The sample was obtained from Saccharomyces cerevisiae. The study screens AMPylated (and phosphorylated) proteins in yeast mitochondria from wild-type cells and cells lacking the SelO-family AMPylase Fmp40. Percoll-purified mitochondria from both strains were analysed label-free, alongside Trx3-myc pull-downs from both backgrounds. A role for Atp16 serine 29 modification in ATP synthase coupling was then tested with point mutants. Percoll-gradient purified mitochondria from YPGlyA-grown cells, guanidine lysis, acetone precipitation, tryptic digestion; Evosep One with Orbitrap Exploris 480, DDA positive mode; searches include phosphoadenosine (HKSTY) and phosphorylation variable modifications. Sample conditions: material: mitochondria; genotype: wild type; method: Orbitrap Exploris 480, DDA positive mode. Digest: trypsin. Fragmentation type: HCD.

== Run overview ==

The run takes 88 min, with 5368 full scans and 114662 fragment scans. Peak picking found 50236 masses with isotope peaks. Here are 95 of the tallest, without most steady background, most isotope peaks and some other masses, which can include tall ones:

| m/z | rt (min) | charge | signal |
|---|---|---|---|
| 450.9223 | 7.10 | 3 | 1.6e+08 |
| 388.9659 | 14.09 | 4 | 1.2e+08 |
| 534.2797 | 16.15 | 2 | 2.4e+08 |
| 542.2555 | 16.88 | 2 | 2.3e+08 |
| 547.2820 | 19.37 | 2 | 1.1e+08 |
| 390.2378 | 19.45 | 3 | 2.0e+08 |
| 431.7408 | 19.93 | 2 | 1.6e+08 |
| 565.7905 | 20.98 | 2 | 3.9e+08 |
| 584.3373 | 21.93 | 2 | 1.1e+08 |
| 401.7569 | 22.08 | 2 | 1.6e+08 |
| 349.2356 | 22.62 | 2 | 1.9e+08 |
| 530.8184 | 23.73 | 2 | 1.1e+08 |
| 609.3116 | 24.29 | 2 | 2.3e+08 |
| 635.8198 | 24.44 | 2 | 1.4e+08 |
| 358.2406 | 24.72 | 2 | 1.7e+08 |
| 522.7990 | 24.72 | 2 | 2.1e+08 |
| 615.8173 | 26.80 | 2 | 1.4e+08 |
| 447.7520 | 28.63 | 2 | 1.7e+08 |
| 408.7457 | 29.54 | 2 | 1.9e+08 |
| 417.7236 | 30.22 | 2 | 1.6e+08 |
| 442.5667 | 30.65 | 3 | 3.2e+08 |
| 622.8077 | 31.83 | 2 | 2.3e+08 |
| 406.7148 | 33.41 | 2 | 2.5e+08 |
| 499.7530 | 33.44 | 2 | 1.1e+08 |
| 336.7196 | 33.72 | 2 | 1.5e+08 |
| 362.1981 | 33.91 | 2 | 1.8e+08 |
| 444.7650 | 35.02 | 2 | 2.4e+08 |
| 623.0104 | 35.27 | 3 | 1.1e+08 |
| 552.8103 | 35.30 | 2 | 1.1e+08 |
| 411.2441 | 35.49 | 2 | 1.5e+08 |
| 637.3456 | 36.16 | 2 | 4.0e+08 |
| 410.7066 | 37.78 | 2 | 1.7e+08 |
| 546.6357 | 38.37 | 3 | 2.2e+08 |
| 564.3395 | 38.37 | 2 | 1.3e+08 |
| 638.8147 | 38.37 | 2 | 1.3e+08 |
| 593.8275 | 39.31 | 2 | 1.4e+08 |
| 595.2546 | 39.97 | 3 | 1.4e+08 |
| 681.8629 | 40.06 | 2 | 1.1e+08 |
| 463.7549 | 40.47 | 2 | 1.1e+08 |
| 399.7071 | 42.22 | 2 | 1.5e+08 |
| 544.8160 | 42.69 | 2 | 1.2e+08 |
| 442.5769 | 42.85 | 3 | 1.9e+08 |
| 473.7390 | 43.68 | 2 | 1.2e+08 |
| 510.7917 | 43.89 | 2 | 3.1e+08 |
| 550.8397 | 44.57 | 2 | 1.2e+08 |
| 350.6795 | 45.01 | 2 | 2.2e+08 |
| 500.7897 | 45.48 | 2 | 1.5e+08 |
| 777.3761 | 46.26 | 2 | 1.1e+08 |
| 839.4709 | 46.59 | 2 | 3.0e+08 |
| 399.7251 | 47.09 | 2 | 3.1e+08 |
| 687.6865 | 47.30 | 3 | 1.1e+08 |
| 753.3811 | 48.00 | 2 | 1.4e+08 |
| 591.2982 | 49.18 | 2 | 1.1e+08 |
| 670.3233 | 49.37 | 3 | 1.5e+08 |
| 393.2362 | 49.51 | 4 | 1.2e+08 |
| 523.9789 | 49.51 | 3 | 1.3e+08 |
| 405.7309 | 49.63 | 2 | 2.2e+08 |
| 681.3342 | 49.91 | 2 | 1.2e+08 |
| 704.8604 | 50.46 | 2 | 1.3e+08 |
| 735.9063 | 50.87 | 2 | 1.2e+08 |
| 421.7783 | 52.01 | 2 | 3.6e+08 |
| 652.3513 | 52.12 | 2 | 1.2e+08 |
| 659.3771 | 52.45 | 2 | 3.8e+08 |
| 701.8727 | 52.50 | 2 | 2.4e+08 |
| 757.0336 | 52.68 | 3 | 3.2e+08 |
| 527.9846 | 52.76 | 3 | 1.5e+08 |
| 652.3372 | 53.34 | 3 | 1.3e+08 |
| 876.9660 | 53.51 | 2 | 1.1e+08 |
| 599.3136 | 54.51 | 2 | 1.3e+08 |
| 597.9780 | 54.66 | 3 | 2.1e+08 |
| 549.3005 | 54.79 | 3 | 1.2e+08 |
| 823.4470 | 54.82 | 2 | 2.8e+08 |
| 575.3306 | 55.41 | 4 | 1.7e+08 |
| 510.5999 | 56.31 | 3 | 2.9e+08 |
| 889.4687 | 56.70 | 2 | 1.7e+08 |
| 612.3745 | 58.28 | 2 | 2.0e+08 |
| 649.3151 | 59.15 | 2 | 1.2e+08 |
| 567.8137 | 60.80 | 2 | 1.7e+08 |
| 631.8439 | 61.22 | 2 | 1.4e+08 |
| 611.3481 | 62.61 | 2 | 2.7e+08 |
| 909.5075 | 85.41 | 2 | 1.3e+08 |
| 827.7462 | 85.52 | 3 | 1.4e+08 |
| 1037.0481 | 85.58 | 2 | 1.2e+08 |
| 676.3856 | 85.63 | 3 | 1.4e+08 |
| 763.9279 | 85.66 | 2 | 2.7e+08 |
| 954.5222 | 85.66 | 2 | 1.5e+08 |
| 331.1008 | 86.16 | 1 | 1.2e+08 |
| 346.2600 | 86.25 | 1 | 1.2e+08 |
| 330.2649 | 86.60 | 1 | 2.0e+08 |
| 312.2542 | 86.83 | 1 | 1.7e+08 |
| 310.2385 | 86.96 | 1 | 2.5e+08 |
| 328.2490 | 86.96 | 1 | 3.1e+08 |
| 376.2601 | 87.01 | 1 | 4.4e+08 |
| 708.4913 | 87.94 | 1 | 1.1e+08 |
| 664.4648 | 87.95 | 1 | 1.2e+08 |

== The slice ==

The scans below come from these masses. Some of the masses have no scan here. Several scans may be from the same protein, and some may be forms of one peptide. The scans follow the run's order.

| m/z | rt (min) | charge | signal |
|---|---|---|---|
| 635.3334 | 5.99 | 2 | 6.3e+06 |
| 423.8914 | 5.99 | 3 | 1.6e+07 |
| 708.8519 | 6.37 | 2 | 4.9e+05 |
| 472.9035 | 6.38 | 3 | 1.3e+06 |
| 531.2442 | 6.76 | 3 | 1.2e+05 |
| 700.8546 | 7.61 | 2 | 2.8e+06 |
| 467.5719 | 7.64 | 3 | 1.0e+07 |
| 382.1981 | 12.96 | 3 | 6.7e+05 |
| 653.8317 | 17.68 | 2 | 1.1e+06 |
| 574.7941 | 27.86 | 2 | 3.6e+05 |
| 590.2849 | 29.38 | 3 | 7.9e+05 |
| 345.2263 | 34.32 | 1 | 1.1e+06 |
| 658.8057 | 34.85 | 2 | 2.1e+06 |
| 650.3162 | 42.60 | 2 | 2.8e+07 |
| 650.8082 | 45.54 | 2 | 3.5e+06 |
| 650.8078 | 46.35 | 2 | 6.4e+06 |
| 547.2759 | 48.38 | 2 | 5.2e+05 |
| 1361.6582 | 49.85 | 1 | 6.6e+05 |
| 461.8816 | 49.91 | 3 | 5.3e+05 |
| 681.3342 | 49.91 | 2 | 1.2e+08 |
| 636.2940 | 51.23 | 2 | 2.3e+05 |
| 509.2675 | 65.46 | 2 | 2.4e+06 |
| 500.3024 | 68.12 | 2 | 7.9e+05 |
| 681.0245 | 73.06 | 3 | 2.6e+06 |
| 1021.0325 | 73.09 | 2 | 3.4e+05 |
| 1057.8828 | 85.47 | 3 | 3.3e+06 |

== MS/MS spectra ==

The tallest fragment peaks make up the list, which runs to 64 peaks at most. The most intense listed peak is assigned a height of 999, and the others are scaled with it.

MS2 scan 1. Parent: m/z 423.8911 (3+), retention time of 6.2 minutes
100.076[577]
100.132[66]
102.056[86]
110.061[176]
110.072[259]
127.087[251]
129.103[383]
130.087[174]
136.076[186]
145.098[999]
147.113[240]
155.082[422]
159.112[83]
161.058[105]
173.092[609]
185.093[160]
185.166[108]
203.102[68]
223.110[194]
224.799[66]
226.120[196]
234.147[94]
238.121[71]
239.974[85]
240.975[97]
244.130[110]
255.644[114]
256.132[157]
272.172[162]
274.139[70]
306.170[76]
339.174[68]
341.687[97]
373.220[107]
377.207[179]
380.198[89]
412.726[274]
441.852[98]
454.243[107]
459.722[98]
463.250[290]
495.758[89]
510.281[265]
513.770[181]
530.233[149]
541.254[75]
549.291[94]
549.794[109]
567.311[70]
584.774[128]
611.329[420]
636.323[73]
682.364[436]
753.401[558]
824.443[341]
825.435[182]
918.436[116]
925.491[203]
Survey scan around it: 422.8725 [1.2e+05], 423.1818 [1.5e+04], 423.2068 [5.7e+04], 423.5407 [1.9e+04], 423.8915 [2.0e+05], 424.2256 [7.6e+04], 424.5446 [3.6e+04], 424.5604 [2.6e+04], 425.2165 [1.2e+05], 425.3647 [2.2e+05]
Putative peptide: ATATTAAATHTPR, 0.99
Source protein: Succinate dehydrogenase [ubiquinone] iron-sulfur subunit, mitochondrial (SDH2, P21801)
Assigned peaks:
* 145.098 = a2
* 173.092 = b2
* 753.401 = y7
* 682.364 = y6
* 155.082 = b2-H2O
* 611.329 = y5
* 824.443 = y8
* 463.250 = y9++
* 412.726 = y8++
* 510.281 = y4
* 110.072 = immonium H
* 925.491 = y9
* 226.120 = b3-H2O
* 513.770 = y10++
* 377.207 = y7++
* 272.172 = y2
* 185.093 = int(TT-H2O)
* 256.132 = int(TAT-H2O)
* 255.644 = y4++
* 244.130 = b3
* 549.794 = y11++ M+1
* 454.243 = y9-H2O++
* 373.220 = y3
* 341.687 = y6++
* 549.291 = y11++
* 306.170 = y5++
* 274.139 = int(TAT)
* 203.102 = int(TT)

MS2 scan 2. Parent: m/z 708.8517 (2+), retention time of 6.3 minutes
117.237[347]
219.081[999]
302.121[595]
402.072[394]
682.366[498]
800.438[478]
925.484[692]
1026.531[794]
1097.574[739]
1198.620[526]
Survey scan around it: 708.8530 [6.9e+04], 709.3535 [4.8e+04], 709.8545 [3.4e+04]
Putative peptide: M[Oxidation]ATATTAAATHTPR, 0.90
Source protein: Succinate dehydrogenase [ubiquinone] iron-sulfur subunit, mitochondrial (SDH2, P21801)
Assigned peaks:
* 219.081 = b2
* 1026.531 = y10
* 1097.574 = y11
* 925.484 = y9
* 302.121 = b3-H2O
* 1198.620 = y12
* 682.366 = y6

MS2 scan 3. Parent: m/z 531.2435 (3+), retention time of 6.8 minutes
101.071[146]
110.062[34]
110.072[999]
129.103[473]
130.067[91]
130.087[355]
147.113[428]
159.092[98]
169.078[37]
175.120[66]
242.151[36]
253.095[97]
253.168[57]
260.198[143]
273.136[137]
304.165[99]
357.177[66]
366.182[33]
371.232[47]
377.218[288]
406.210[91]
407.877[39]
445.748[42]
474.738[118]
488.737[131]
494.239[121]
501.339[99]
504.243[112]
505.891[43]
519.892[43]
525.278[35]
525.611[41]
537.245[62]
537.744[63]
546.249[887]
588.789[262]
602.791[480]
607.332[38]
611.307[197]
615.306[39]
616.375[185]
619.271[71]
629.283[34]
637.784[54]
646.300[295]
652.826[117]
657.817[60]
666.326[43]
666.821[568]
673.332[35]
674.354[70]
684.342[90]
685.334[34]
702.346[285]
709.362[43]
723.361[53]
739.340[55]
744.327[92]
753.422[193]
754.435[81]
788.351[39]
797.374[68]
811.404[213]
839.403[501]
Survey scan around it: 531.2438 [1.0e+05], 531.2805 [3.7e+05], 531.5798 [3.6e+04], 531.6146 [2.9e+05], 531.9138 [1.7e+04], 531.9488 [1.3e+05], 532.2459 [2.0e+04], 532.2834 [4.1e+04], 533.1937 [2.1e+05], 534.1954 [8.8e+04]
Putative peptide: NWDGRTDKDAEER, 0.90
Source protein: Sterol 24-C-methyltransferase ERG6 (ERG6, P25087)
Assigned peaks:
* 646.300 = y11++
* 588.789 = y10++
* 273.136 = a2
* 504.243 = y4
* 304.165 = y2
* 159.092 = immonium W
* 619.271 = y5
* 175.120 = y1
* 739.340 = y12++
* 637.784 = y11-NH3++
* 629.283 = b5

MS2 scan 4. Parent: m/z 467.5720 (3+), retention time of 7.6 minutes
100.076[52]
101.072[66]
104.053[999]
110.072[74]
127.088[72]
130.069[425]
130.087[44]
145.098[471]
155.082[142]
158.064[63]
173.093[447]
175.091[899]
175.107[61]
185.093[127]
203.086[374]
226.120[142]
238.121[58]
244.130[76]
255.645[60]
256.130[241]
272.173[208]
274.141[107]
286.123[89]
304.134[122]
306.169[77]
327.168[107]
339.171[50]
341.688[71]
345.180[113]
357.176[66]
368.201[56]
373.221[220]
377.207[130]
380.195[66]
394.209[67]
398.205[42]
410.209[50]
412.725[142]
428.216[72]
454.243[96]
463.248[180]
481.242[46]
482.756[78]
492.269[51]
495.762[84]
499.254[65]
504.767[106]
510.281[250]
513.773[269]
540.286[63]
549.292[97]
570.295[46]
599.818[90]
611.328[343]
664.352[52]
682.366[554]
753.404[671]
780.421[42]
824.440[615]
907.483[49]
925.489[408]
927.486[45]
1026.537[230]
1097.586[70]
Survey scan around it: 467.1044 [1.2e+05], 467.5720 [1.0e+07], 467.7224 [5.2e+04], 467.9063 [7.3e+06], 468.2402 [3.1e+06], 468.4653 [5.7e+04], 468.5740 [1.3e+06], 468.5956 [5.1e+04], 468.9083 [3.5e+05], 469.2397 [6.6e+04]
Relative to scan 2, this peptide measures about 15.99 Da lighter. Shared peaks include scan 2's y6, y9, y10 and y11. Shifted by that mass: that scan's b2 to 203.086.
Putative peptide: MATATTAAATHTPR, 0.99
Source protein: Succinate dehydrogenase [ubiquinone] iron-sulfur subunit, mitochondrial (SDH2, P21801)
Assigned peaks:
* 104.053 = immonium M
* 175.091 = a2
* 753.404 = y7
* 824.440 = y8
* 682.366 = y6
* 145.098 = int(AT-CO)
* 173.093 = int(AT)
* 925.489 = y9
* 203.086 = b2
* 611.328 = y5
* 513.773 = y10++
* 510.281 = y4
* 256.130 = int(TAT-H2O)
* 1026.537 = y10
* 373.221 = y3
* 272.173 = y2
* 463.248 = y9++
* 155.082 = int(AT-H2O)
* 412.725 = y8++
* 226.120 = int(ATA-H2O)
* 377.207 = y7++
* 304.134 = b3
* 345.180 = int(ATAT)
* 274.141 = int(TAT)
* 504.767 = y10-H2O++
* 549.292 = y11++
* 454.243 = y9-H2O++
* 599.818 = y12++
* 286.123 = b3-H2O
* 306.169 = y5++
* 244.130 = int(ATA)
* 110.072 = immonium H
* 341.688 = y6++
* 1097.586 = y11
* 540.286 = y11-H2O++
* 255.645 = y4++
* 368.201 = y7-H2O++
* 664.352 = y6-H2O
* 492.269 = y4-H2O
* 907.483 = y9-H2O

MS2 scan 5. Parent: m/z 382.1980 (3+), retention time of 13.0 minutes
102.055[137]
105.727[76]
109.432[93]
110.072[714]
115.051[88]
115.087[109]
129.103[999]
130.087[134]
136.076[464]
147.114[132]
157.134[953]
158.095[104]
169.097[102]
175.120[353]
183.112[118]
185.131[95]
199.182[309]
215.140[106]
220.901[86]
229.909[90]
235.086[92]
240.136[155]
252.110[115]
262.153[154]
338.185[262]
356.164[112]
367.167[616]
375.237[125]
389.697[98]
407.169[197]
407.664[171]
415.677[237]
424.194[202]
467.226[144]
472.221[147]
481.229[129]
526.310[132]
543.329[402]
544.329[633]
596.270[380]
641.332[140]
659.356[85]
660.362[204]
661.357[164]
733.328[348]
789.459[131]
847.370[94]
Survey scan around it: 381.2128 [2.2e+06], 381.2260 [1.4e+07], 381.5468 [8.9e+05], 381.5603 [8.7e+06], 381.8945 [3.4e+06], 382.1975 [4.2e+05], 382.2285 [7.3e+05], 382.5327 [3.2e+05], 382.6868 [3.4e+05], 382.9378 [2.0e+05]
Putative peptide: AILNHEEYR, 0.99
Source protein: Ubiquitin carboxyl-terminal hydrolase 16 (UBP16, Q02863)
Assigned peaks:
* 157.134 = a2
* 110.072 = immonium H
* 367.167 = y5++
* 136.076 = immonium Y
* 596.270 = y4
* 175.120 = y1
* 733.328 = y5
* 338.185 = y2
* 415.677 = y6-NH3++
* 424.194 = y6++
* 472.221 = y7-NH3++
* 467.226 = y3
* 102.055 = immonium E
* 252.110 = int(NH)
* 158.095 = y1-NH3
* 185.131 = b2
* 847.370 = y6

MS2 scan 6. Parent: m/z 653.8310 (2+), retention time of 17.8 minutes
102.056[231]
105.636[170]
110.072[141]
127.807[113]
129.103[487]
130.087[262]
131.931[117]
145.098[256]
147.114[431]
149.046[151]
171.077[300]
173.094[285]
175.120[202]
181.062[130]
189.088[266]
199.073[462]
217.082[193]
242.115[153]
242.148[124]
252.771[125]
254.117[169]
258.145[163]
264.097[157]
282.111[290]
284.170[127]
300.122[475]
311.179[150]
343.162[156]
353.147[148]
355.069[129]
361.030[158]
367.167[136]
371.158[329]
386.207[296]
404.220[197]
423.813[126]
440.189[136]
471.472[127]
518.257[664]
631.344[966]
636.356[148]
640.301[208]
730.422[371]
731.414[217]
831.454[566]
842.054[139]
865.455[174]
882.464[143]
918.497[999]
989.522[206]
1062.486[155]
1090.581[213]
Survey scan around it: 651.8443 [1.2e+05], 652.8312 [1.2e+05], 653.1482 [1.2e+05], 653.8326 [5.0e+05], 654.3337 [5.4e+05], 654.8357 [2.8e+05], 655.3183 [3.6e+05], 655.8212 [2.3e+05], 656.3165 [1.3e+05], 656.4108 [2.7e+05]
Putative peptide: ESTASTVLNEQK, 0.99
Source protein: Ubiquitin carboxyl-terminal hydrolase 16 (UBP16, Q02863)
Assigned peaks:
* 918.497 = y8
* 631.344 = y5
* 518.257 = y4
* 831.454 = y7
* 129.103 = y1-H2O
* 300.122 = b3-H2O
* 199.073 = b2-H2O
* 147.114 = y1
* 730.422 = y6
* 371.158 = b4-H2O
* 386.207 = y3-H2O
* 173.094 = int(TA)
* 189.088 = a2
* 130.087 = y1-NH3
* 145.098 = int(TA-CO)
* 102.056 = a1
* 1090.581 = y10
* 989.522 = y9
* 404.220 = y3
* 217.082 = b2
* 258.145 = y2-NH3

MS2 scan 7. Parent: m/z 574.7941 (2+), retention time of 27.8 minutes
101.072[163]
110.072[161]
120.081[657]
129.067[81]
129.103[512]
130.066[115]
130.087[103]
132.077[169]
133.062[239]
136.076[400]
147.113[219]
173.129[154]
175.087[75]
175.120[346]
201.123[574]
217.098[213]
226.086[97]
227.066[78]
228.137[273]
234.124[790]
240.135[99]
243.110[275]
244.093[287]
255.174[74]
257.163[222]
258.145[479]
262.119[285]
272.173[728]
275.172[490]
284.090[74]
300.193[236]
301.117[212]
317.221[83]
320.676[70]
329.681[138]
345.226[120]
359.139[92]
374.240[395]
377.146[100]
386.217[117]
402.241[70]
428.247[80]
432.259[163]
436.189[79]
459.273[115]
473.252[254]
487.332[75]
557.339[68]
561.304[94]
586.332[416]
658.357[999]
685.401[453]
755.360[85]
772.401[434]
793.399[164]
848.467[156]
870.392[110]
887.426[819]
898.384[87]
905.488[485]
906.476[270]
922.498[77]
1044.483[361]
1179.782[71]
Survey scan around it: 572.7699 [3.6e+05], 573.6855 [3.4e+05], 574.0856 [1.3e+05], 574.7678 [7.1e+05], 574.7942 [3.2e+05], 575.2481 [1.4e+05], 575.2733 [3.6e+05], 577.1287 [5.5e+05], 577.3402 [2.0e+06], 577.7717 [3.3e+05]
Putative peptide: DQGYVLSPGGR, 0.90
Source protein: tRNA-splicing endonuclease subunit SEN34 (SEN34, P39707)
Assigned peaks:
* 905.488 = y9
* 685.401 = y7
* 586.332 = y6
* 136.076 = immonium Y
* 175.120 = y1
* 244.093 = b2
* 473.252 = y5
* 300.193 = int(VLS)
* 301.117 = b3
* 101.072 = immonium Q
* 848.467 = y8
* 386.217 = y4
* 226.086 = b2-H2O
* 227.066 = b2-NH3
* 284.090 = b3-NH3

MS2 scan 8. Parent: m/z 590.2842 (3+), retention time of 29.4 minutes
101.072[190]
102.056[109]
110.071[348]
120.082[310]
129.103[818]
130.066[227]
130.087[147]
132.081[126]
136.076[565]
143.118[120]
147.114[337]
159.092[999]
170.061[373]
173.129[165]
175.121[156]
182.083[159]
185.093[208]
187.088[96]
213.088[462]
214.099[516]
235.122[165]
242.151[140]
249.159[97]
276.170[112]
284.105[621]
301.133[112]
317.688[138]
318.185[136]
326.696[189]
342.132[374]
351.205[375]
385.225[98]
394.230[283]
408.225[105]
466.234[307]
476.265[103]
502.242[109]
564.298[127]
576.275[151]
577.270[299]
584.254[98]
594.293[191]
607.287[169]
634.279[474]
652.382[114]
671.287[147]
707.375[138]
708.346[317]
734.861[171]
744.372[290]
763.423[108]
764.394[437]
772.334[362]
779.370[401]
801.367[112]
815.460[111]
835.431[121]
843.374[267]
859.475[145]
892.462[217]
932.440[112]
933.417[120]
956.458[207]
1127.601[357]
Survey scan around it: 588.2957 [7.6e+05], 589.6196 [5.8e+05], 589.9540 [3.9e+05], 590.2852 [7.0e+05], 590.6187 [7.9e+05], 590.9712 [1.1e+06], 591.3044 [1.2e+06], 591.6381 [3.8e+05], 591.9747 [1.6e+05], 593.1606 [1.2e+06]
Putative peptide: WNPDEPSAKPHLQSY, 0.75; or another sequence or form, 0.25
Source protein: Succinate dehydrogenase [ubiquinone] iron-sulfur subunit, mitochondrial (SDH2, P21801), if the peptide is right
Assigned peaks:
* 159.092 = immonium W
* 284.105 = b2-NH3
* 136.076 = immonium Y
* 342.132 = int(PDE)
* 1127.601 = y10
* 110.071 = immonium H
* 744.372 = y6
* 101.072 = immonium Q
* 734.861 = y13++
* 182.083 = y1
* 564.298 = y10++
* 301.133 = b2
* 102.056 = immonium E
* 476.265 = int(PHLQ)

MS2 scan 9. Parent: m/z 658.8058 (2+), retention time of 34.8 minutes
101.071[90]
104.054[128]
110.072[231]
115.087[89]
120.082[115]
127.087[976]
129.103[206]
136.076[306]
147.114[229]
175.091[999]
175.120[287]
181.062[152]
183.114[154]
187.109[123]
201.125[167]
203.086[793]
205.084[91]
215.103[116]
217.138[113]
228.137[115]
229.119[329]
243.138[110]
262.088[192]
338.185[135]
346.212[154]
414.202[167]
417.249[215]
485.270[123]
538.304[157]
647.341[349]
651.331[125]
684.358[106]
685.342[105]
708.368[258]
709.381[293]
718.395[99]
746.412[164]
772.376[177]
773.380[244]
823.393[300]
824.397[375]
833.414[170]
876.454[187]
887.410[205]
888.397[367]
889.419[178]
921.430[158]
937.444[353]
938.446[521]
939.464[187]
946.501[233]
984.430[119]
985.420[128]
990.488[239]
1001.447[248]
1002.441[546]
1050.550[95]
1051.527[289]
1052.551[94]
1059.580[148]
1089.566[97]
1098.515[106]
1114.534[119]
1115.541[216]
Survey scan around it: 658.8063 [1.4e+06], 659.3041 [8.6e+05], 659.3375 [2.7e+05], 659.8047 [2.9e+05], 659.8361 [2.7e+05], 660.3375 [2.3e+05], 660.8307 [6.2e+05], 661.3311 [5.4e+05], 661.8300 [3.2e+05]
Putative peptide: AMLNN[Deamidated]SM[Oxidation]SLYR, 0.95
Source protein: Succinate dehydrogenase [ubiquinone] iron-sulfur subunit, mitochondrial (SDH2, P21801)
Assigned peaks:
* 175.091 = a2
* 203.086 = b2
* 937.444 = y8-CH4SO
* 136.076 = immonium Y
* 175.120 = y1
* 1001.447 = y8
* 887.410 = y7
* 772.376 = y6
* 538.304 = y4
* 338.185 = y2
* 104.054 = immonium M
* 1114.534 = y9
* 984.430 = y8-NH3
* 685.342 = y5

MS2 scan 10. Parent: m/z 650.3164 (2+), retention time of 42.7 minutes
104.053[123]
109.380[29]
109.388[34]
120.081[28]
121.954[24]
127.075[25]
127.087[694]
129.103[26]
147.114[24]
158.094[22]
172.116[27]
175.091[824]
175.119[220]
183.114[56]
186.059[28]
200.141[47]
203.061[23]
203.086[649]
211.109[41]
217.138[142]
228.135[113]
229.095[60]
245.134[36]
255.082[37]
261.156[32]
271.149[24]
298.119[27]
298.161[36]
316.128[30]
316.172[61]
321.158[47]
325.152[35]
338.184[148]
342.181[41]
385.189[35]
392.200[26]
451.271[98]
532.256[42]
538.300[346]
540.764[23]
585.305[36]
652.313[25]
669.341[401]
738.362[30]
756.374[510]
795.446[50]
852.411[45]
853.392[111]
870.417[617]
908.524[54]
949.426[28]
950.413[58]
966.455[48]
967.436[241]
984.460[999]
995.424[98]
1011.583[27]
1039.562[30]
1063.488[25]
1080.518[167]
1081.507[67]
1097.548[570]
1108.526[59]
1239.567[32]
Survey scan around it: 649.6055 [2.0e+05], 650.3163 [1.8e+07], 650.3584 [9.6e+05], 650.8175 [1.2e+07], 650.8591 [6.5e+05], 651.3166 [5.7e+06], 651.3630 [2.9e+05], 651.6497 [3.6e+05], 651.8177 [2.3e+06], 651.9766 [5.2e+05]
Relative to scan 9, this peptide measures about 16.98 Da lighter. The peaks in common include that scan's b2, y1, y2 and y4. Shifted by that mass: that scan's y7 to 870.417, y8 to 984.460, y9 to 1097.548.
Putative peptide: AMLNNSMSLYR, 0.99
Source protein: Succinate dehydrogenase [ubiquinone] iron-sulfur subunit, mitochondrial (SDH2, P21801)
Assigned peaks:
* 984.460 = y8
* 175.091 = a2
* 203.086 = b2
* 870.417 = y7
* 1097.548 = y9
* 756.374 = y6
* 669.341 = y5
* 538.300 = y4
* 967.436 = y8-NH3
* 175.119 = y1
* 1080.518 = y9-NH3
* 338.184 = y2
* 217.138 = int(ML-CO)
* 104.053 = immonium M
* 228.135 = int(LN)
* 853.392 = y7-NH3
* 451.271 = y3
* 316.172 = b3
* 229.095 = int(NN)
* 966.455 = y8-H2O
* 200.141 = int(LN-CO)
* 321.158 = y2-NH3
* 852.411 = y7-H2O
* 342.181 = int(LNN)
* 245.134 = int(ML)
* 298.161 = b3-H2O
* 316.128 = int(NNS)
* 738.362 = y6-H2O
* 652.313 = y5-NH3
* 540.764 = y9-NH3++
* 158.094 = y1-NH3
Further peaks fit a co-eluting peptide: REEGIPLLMNK, charge 2, m/z 650.36; its peaks: y1 147.114, y2 261.156, y3 392.200, b5 585.305, b8 908.524, b9 1039.562

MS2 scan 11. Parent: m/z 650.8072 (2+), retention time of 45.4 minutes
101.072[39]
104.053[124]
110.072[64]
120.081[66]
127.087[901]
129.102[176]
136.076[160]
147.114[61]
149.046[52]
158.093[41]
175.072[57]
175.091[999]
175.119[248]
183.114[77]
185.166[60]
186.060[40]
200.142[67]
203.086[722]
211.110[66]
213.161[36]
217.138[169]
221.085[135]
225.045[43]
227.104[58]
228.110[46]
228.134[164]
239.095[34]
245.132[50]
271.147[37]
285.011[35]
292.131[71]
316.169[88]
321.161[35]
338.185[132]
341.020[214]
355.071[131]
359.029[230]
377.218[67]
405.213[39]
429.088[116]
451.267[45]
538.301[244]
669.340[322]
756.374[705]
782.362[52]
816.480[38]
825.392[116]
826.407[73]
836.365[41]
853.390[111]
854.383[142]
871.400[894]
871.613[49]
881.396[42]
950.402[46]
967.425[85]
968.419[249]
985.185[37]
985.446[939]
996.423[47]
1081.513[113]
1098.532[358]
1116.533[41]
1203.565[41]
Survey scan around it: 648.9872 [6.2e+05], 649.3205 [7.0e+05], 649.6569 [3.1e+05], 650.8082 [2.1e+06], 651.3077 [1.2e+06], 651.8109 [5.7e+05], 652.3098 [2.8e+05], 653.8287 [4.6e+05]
Against scan 10, the neutral mass is about 0.98 Da heavier. The peaks in common include that scan's b2, b3, y1, y2, y3, y4, y5 and y6. Shifted by that mass: scan 10's y7 to 871.400, y8 to 985.446, y9 to 1098.532.
Putative peptide: AMLNN[Deamidated]SMSLYR, 0.99
Source protein: Succinate dehydrogenase [ubiquinone] iron-sulfur subunit, mitochondrial (SDH2, P21801)
Assigned peaks:
* 175.091 = a2
* 985.446 = y8
* 871.400 = y7
* 203.086 = b2
* 756.374 = y6
* 1098.532 = y9
* 669.340 = y5
* 968.419 = y8-NH3
* 175.119 = y1
* 538.301 = y4
* 217.138 = int(ML-CO)
* 228.134 = int(LN)
* 136.076 = immonium Y
* 854.383 = y7-NH3
* 338.185 = y2
* 104.053 = immonium M
* 1081.513 = y9-NH3
* 853.390 = y7-H2O
* 316.169 = b3
* 967.425 = y8-H2O
* 200.142 = int(LN-CO)
* 245.132 = int(ML)
* 451.267 = y3
* 158.093 = y1-NH3
* 321.161 = y2-NH3

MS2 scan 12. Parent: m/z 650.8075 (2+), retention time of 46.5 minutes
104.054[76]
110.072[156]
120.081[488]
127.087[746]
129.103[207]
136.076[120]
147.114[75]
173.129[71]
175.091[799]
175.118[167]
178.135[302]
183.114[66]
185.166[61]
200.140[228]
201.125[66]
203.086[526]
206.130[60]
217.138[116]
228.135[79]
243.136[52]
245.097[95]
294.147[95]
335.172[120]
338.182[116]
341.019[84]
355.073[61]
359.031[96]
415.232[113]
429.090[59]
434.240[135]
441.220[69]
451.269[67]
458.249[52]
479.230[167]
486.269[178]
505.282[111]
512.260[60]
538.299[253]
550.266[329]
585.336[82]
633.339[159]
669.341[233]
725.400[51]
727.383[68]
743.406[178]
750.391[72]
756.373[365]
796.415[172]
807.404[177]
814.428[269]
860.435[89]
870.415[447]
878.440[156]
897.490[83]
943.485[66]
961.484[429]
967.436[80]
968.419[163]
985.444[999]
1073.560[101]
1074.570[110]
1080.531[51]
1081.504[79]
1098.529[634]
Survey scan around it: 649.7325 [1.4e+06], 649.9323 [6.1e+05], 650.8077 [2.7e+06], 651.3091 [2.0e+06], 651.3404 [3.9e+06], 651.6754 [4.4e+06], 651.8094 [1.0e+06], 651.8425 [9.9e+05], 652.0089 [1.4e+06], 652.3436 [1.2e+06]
Same precursor as scan 11. A modification may sit on another residue here, which would move the fragments between the two sites. Recurring here: scan 11's y1, y2, y3, y4, y5, y6, y8 and y9.
Putative peptide: AMLN[Deamidated]NSMSLYR, 0.98
Source protein: Succinate dehydrogenase [ubiquinone] iron-sulfur subunit, mitochondrial (SDH2, P21801)
Assigned peaks:
* 985.444 = y8
* 175.091 = a2
* 1098.529 = y9
* 203.086 = b2
* 870.415 = y7
* 756.373 = y6
* 538.299 = y4
* 669.341 = y5
* 175.118 = y1
* 968.419 = y8-NH3
* 434.240 = y3-NH3
* 335.172 = y5++
* 136.076 = immonium Y
* 338.182 = y2
* 967.436 = y8-H2O
* 1081.504 = y9-NH3
* 104.054 = immonium M
* 173.129 = int(SL-CO)
* 451.269 = y3
* 201.125 = int(SL)
* 183.114 = int(SL-H2O)

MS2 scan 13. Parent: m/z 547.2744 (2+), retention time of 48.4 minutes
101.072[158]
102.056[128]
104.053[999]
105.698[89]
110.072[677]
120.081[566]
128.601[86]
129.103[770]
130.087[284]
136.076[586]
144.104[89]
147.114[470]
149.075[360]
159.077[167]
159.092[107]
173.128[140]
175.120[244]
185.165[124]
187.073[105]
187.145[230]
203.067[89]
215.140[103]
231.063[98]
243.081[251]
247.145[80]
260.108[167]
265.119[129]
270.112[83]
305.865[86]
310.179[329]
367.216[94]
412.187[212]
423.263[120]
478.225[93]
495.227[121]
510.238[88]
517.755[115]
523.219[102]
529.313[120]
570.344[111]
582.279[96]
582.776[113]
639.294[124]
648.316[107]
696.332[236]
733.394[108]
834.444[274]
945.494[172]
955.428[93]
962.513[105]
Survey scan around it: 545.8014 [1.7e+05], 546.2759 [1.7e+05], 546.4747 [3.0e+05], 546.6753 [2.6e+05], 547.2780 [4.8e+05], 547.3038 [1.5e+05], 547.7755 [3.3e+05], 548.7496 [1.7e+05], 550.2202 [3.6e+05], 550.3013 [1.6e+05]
Putative peptide: MQTYFLYK, 0.99
Source protein: tRNA-splicing endonuclease subunit SEN34 (SEN34, P39707)
Assigned peaks:
* 104.053 = immonium M
* 129.103 = y1-H2O
* 136.076 = immonium Y
* 120.081 = immonium F
* 147.114 = y1
* 310.179 = y2
* 130.087 = y1-NH3
* 834.444 = y6
* 243.081 = b2-NH3
* 412.187 = int(TYF)
* 260.108 = b2
* 101.072 = immonium Q
* 265.119 = int(TY)
* 423.263 = y3
* 733.394 = y5
* 962.513 = y7

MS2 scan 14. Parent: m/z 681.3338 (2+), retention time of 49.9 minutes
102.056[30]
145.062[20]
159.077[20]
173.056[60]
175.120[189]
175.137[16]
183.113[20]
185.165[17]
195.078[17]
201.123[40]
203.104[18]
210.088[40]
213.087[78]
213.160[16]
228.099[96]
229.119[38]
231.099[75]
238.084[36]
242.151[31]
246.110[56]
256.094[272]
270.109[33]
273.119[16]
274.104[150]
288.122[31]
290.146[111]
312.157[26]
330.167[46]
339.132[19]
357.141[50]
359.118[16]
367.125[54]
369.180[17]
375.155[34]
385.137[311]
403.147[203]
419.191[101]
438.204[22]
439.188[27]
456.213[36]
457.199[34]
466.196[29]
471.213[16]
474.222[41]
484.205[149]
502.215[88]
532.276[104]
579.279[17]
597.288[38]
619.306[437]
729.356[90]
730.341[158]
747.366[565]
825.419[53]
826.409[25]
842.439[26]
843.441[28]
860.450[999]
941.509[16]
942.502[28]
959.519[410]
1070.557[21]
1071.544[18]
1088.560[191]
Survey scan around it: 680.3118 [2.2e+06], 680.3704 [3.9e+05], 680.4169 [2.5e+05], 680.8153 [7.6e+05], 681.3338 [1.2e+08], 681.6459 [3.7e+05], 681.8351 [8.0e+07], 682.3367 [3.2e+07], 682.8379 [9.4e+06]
Putative peptide: DGTEVLQSIEDR, 0.99
Source protein: Succinate dehydrogenase [ubiquinone] iron-sulfur subunit, mitochondrial (SDH2, P21801)
Assigned peaks:
* 860.450 = y7
* 747.366 = y6
* 619.306 = y5
* 959.519 = y8
* 385.137 = b4-H2O
* 256.094 = b3-H2O
* 403.147 = b4
* 1088.560 = y9
* 175.120 = y1
* 730.341 = y6-NH3
* 274.104 = b3
* 484.205 = b5-H2O
* 290.146 = y2
* 532.276 = y4
* 419.191 = y3
* 729.356 = y6-H2O
* 502.215 = b5
* 213.087 = int(TE-H2O)
* 231.099 = int(TE)
* 173.056 = b2
* 246.110 = a3
* 330.167 = int(TEV)
* 474.222 = a5
* 201.123 = int(SI)
* 597.288 = b6-H2O
* 229.119 = int(EV)
* 375.155 = a4
* 270.109 = int(GTE-H2O)
* 242.151 = int(LQ)
* 288.122 = int(GTE)
* 102.056 = immonium E
* 312.157 = int(TEV-H2O)
* 842.439 = y7-H2O
* 1070.557 = y9-H2O
* 183.113 = int(SI-H2O)
* 145.062 = a2
* 159.077 = int(GT)
* 203.104 = int(TE-CO)
* 1071.544 = y9-NH3
* 185.165 = int(VL-CO)
* 273.119 = y2-NH3
* 941.509 = y8-H2O
* 213.160 = int(VL)

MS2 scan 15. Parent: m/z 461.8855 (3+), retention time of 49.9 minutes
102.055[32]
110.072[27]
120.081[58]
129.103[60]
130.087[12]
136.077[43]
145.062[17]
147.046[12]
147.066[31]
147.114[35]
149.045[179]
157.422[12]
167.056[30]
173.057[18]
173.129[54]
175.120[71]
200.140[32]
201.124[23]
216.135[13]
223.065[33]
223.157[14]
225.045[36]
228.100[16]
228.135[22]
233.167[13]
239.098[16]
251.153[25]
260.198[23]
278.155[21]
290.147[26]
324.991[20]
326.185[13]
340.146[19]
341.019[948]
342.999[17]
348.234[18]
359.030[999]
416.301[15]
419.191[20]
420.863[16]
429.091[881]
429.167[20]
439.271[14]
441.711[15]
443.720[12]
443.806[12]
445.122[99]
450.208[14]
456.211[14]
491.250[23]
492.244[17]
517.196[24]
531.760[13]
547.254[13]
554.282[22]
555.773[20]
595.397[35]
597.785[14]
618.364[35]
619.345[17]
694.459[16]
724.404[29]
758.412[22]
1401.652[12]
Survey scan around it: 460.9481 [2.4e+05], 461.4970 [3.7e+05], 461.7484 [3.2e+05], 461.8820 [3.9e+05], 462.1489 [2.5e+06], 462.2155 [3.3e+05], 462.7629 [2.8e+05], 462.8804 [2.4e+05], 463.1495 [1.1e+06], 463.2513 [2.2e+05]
Putative peptide: DGTEVLQSIEDR, carrying a sodium ion in place of a proton (+21.982 Da) at an undetermined site, 0.35; or another sequence or form, 0.65
Source protein: Succinate dehydrogenase [ubiquinone] iron-sulfur subunit, mitochondrial (SDH2, P21801), if the peptide is right
Assigned peaks:
* 175.120 = y1
* 102.055 = immonium E
* 290.147 = y2
* 491.250 = y8++
* 555.773 = y9++
* 173.057 = b2
* 145.062 = a2
* 441.711 = y7++
* 597.785 = y10-NH3++
* 456.211 = p-NH3+++
* 547.254 = y9-NH3++

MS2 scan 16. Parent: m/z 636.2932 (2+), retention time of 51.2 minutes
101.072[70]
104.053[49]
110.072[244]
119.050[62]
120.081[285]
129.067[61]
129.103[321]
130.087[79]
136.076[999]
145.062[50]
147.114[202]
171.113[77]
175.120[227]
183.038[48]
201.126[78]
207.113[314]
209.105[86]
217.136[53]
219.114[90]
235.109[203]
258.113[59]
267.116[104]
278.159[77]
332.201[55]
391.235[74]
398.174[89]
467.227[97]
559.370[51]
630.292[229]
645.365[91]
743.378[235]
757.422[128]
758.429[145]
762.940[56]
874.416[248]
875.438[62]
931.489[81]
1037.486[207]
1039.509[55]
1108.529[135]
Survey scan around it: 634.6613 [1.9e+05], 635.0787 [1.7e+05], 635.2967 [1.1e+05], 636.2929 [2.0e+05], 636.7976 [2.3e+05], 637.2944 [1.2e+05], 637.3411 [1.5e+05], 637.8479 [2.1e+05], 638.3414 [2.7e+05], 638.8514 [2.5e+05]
Putative peptide: YAYMLYYER, 0.99
Source protein: Ubiquitin carboxyl-terminal hydrolase 16 (UBP16, Q02863)
Assigned peaks:
* 136.076 = immonium Y
* 207.113 = a2
* 874.416 = y6
* 743.378 = y5
* 630.292 = y4
* 175.120 = y1
* 1037.486 = y7
* 235.109 = b2
* 1108.529 = y8
* 467.227 = y3
* 398.174 = b3
* 104.053 = immonium M

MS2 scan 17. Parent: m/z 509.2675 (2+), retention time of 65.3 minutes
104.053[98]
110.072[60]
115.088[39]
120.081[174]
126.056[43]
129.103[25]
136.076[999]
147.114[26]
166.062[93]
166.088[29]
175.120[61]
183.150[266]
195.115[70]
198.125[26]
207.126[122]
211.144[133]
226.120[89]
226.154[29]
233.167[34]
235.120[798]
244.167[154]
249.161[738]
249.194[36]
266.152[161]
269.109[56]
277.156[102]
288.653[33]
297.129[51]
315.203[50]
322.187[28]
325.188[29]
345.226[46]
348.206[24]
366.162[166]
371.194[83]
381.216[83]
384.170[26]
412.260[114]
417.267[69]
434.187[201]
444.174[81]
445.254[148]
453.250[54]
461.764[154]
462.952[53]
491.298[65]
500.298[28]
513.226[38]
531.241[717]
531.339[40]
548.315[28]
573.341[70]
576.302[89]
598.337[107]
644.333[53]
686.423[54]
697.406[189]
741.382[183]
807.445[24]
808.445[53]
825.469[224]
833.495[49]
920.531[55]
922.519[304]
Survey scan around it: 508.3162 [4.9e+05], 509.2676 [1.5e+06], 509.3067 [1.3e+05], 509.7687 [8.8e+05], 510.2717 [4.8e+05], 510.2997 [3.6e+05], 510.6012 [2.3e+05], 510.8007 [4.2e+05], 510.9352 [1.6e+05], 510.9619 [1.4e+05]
Putative peptide: IYPLPHMF, 0.99
Source protein: Succinate dehydrogenase [ubiquinone] iron-sulfur subunit, mitochondrial (SDH2, P21801)
Assigned peaks:
* 136.076 = immonium Y
* 235.120 = int(PH)
* 249.161 = a2
* 531.241 = y4
* 183.150 = int(PL-CO)
* 434.187 = y3
* 741.382 = y6
* 120.081 = immonium F
* 366.162 = int(PHM)
* 211.144 = int(PL)
* 207.126 = int(PH-CO)
* 277.156 = b2
* 104.053 = immonium M
* 576.302 = int(PLPHM)
* 371.194 = y6++
* 110.072 = immonium H
* 269.109 = int(HM)
* 644.333 = y5
* 297.129 = y2
* 166.088 = y1
* 348.206 = int(LPH)

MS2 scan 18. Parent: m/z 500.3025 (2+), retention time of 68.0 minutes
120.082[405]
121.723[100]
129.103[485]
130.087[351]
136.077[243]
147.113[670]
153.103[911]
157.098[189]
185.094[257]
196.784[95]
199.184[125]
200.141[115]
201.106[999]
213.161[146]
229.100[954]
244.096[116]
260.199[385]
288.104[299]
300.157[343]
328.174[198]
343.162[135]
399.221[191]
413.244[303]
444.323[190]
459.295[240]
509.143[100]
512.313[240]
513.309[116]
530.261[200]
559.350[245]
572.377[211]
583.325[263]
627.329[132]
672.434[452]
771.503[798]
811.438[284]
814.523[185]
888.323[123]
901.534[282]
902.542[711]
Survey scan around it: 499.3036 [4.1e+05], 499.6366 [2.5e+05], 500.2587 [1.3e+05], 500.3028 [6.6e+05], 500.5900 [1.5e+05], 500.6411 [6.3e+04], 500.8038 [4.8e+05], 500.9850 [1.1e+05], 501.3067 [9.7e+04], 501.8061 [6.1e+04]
Putative peptide: PMVLDALLK, 0.99
Source protein: Succinate dehydrogenase [ubiquinone] iron-sulfur subunit, mitochondrial (SDH2, P21801)
Assigned peaks:
* 201.106 = a2
* 229.100 = b2
* 771.503 = y7
* 902.542 = y8
* 147.113 = y1
* 129.103 = y1-H2O
* 672.434 = y6
* 260.199 = y2
* 130.087 = y1-NH3
* 300.157 = int(LDA)
* 413.244 = int(LDAL)
* 559.350 = y5
* 328.174 = b3
* 444.323 = y4
* 213.161 = int(VL)
* 627.329 = b6

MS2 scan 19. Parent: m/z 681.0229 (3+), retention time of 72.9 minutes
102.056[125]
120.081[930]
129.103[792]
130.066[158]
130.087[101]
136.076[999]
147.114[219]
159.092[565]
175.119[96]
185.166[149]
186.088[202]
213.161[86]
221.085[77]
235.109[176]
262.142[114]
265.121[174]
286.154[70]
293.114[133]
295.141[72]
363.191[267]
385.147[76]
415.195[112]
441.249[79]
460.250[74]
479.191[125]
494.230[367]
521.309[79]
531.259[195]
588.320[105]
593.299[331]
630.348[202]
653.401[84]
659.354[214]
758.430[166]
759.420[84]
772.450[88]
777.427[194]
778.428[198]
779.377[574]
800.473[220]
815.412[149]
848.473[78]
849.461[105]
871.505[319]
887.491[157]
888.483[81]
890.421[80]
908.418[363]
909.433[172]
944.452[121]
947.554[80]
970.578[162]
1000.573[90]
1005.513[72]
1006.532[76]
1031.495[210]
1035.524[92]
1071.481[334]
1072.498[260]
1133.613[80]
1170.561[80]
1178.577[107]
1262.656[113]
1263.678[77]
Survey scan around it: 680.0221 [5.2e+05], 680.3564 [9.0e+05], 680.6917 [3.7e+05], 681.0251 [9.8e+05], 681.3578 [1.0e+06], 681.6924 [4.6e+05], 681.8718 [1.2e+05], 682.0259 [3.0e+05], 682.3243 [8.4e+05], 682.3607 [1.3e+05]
Putative peptide: VLKPGGTFAVYEWVMTDK, 0.99
Source protein: Sterol 24-C-methyltransferase ERG6 (ERG6, P25087)
Assigned peaks:
* 136.076 = immonium Y
* 120.081 = immonium F
* 129.103 = y1-H2O
* 779.377 = y6
* 159.092 = immonium W
* 494.230 = y4
* 908.418 = y7
* 1071.481 = y8
* 593.299 = y5
* 871.505 = b9
* 363.191 = y3
* 800.473 = b8
* 147.114 = y1
* 531.259 = int(PGGTFA)
* 265.121 = int(YE-CO)
* 970.578 = b10
* 185.166 = a2
* 293.114 = int(YE)
* 479.191 = int(YEW)
* 102.056 = immonium E
* 262.142 = y2
* 130.087 = y1-NH3
* 213.161 = b2
* 653.401 = b7
* 1170.561 = y9
* 890.421 = y7-H2O
* 286.154 = int(WV)

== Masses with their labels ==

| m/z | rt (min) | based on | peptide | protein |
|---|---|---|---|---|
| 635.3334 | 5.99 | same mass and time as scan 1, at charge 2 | ATATTAAATHTPR | SDH2 |
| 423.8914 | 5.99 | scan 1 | ATATTAAATHTPR | SDH2 |
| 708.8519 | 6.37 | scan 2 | M[Oxidation]ATATTAAATHTPR | SDH2 |
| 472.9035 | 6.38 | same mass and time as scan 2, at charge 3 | M[Oxidation]ATATTAAATHTPR | SDH2 |
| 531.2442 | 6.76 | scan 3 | NWDGRTDKDAEER | ERG6 |
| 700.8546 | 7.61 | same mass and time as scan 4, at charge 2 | MATATTAAATHTPR | SDH2 |
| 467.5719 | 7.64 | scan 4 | MATATTAAATHTPR | SDH2 |
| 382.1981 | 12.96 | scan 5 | AILNHEEYR | UBP16 |
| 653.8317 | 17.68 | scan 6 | ESTASTVLNEQK | UBP16 |
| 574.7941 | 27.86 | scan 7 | DQGYVLSPGGR | SEN34 |
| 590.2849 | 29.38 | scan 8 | WNPDEPSAKPHLQSY (uncertain) | SDH2, if the peptide is right |
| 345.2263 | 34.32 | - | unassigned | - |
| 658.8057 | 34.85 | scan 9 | AMLNN[Deamidated]SM[Oxidation]SLYR | SDH2 |
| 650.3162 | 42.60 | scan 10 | AMLNNSMSLYR | SDH2 |
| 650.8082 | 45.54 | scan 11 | AMLNN[Deamidated]SMSLYR | SDH2 |
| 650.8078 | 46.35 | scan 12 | AMLN[Deamidated]NSMSLYR | SDH2 |
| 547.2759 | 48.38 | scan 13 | MQTYFLYK | SEN34 |
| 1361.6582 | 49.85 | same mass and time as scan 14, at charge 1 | DGTEVLQSIEDR | SDH2 |
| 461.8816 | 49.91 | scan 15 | DGTEVLQSIEDR with a sodium ion in place of a proton (+21.982 Da); the site is not settled (only a guess) | SDH2, if the peptide is right |
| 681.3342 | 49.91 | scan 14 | DGTEVLQSIEDR | SDH2 |
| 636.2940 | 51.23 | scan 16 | YAYMLYYER | UBP16 |
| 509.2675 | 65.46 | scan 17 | IYPLPHMF | SDH2 |
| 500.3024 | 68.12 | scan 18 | PMVLDALLK | SDH2 |
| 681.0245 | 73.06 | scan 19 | VLKPGGTFAVYEWVMTDK | ERG6 |
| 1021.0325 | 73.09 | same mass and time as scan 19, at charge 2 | VLKPGGTFAVYEWVMTDK | ERG6 |
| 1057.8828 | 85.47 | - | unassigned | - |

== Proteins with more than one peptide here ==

- Scans 1, 2, 4, 9, 10, 11, 12, 14, 17 and 18: 6 peptides of Succinate dehydrogenase [ubiquinone] iron-sulfur subunit, mitochondrial (SDH2, P21801). These scans cover residues 19-32, 64-72, 121-128, 159-170 and 225-235 of its 266 residues. Scans 8 and 15 may belong here too.
- Scans 3 and 19: 2 peptides of Sterol 24-C-methyltransferase ERG6 (ERG6, P25087). These scans cover residues 49-61 and 213-230 of its 383 residues.
- Scans 5, 6 and 16: 3 peptides of Ubiquitin carboxyl-terminal hydrolase 16 (UBP16, Q02863). These scans cover residues 268-276 and 476-496 of its 499 residues.
- Scans 7 and 13: 2 peptides of tRNA-splicing endonuclease subunit SEN34 (SEN34, P39707). These scans cover residues 180-187 and 191-201 of its 275 residues.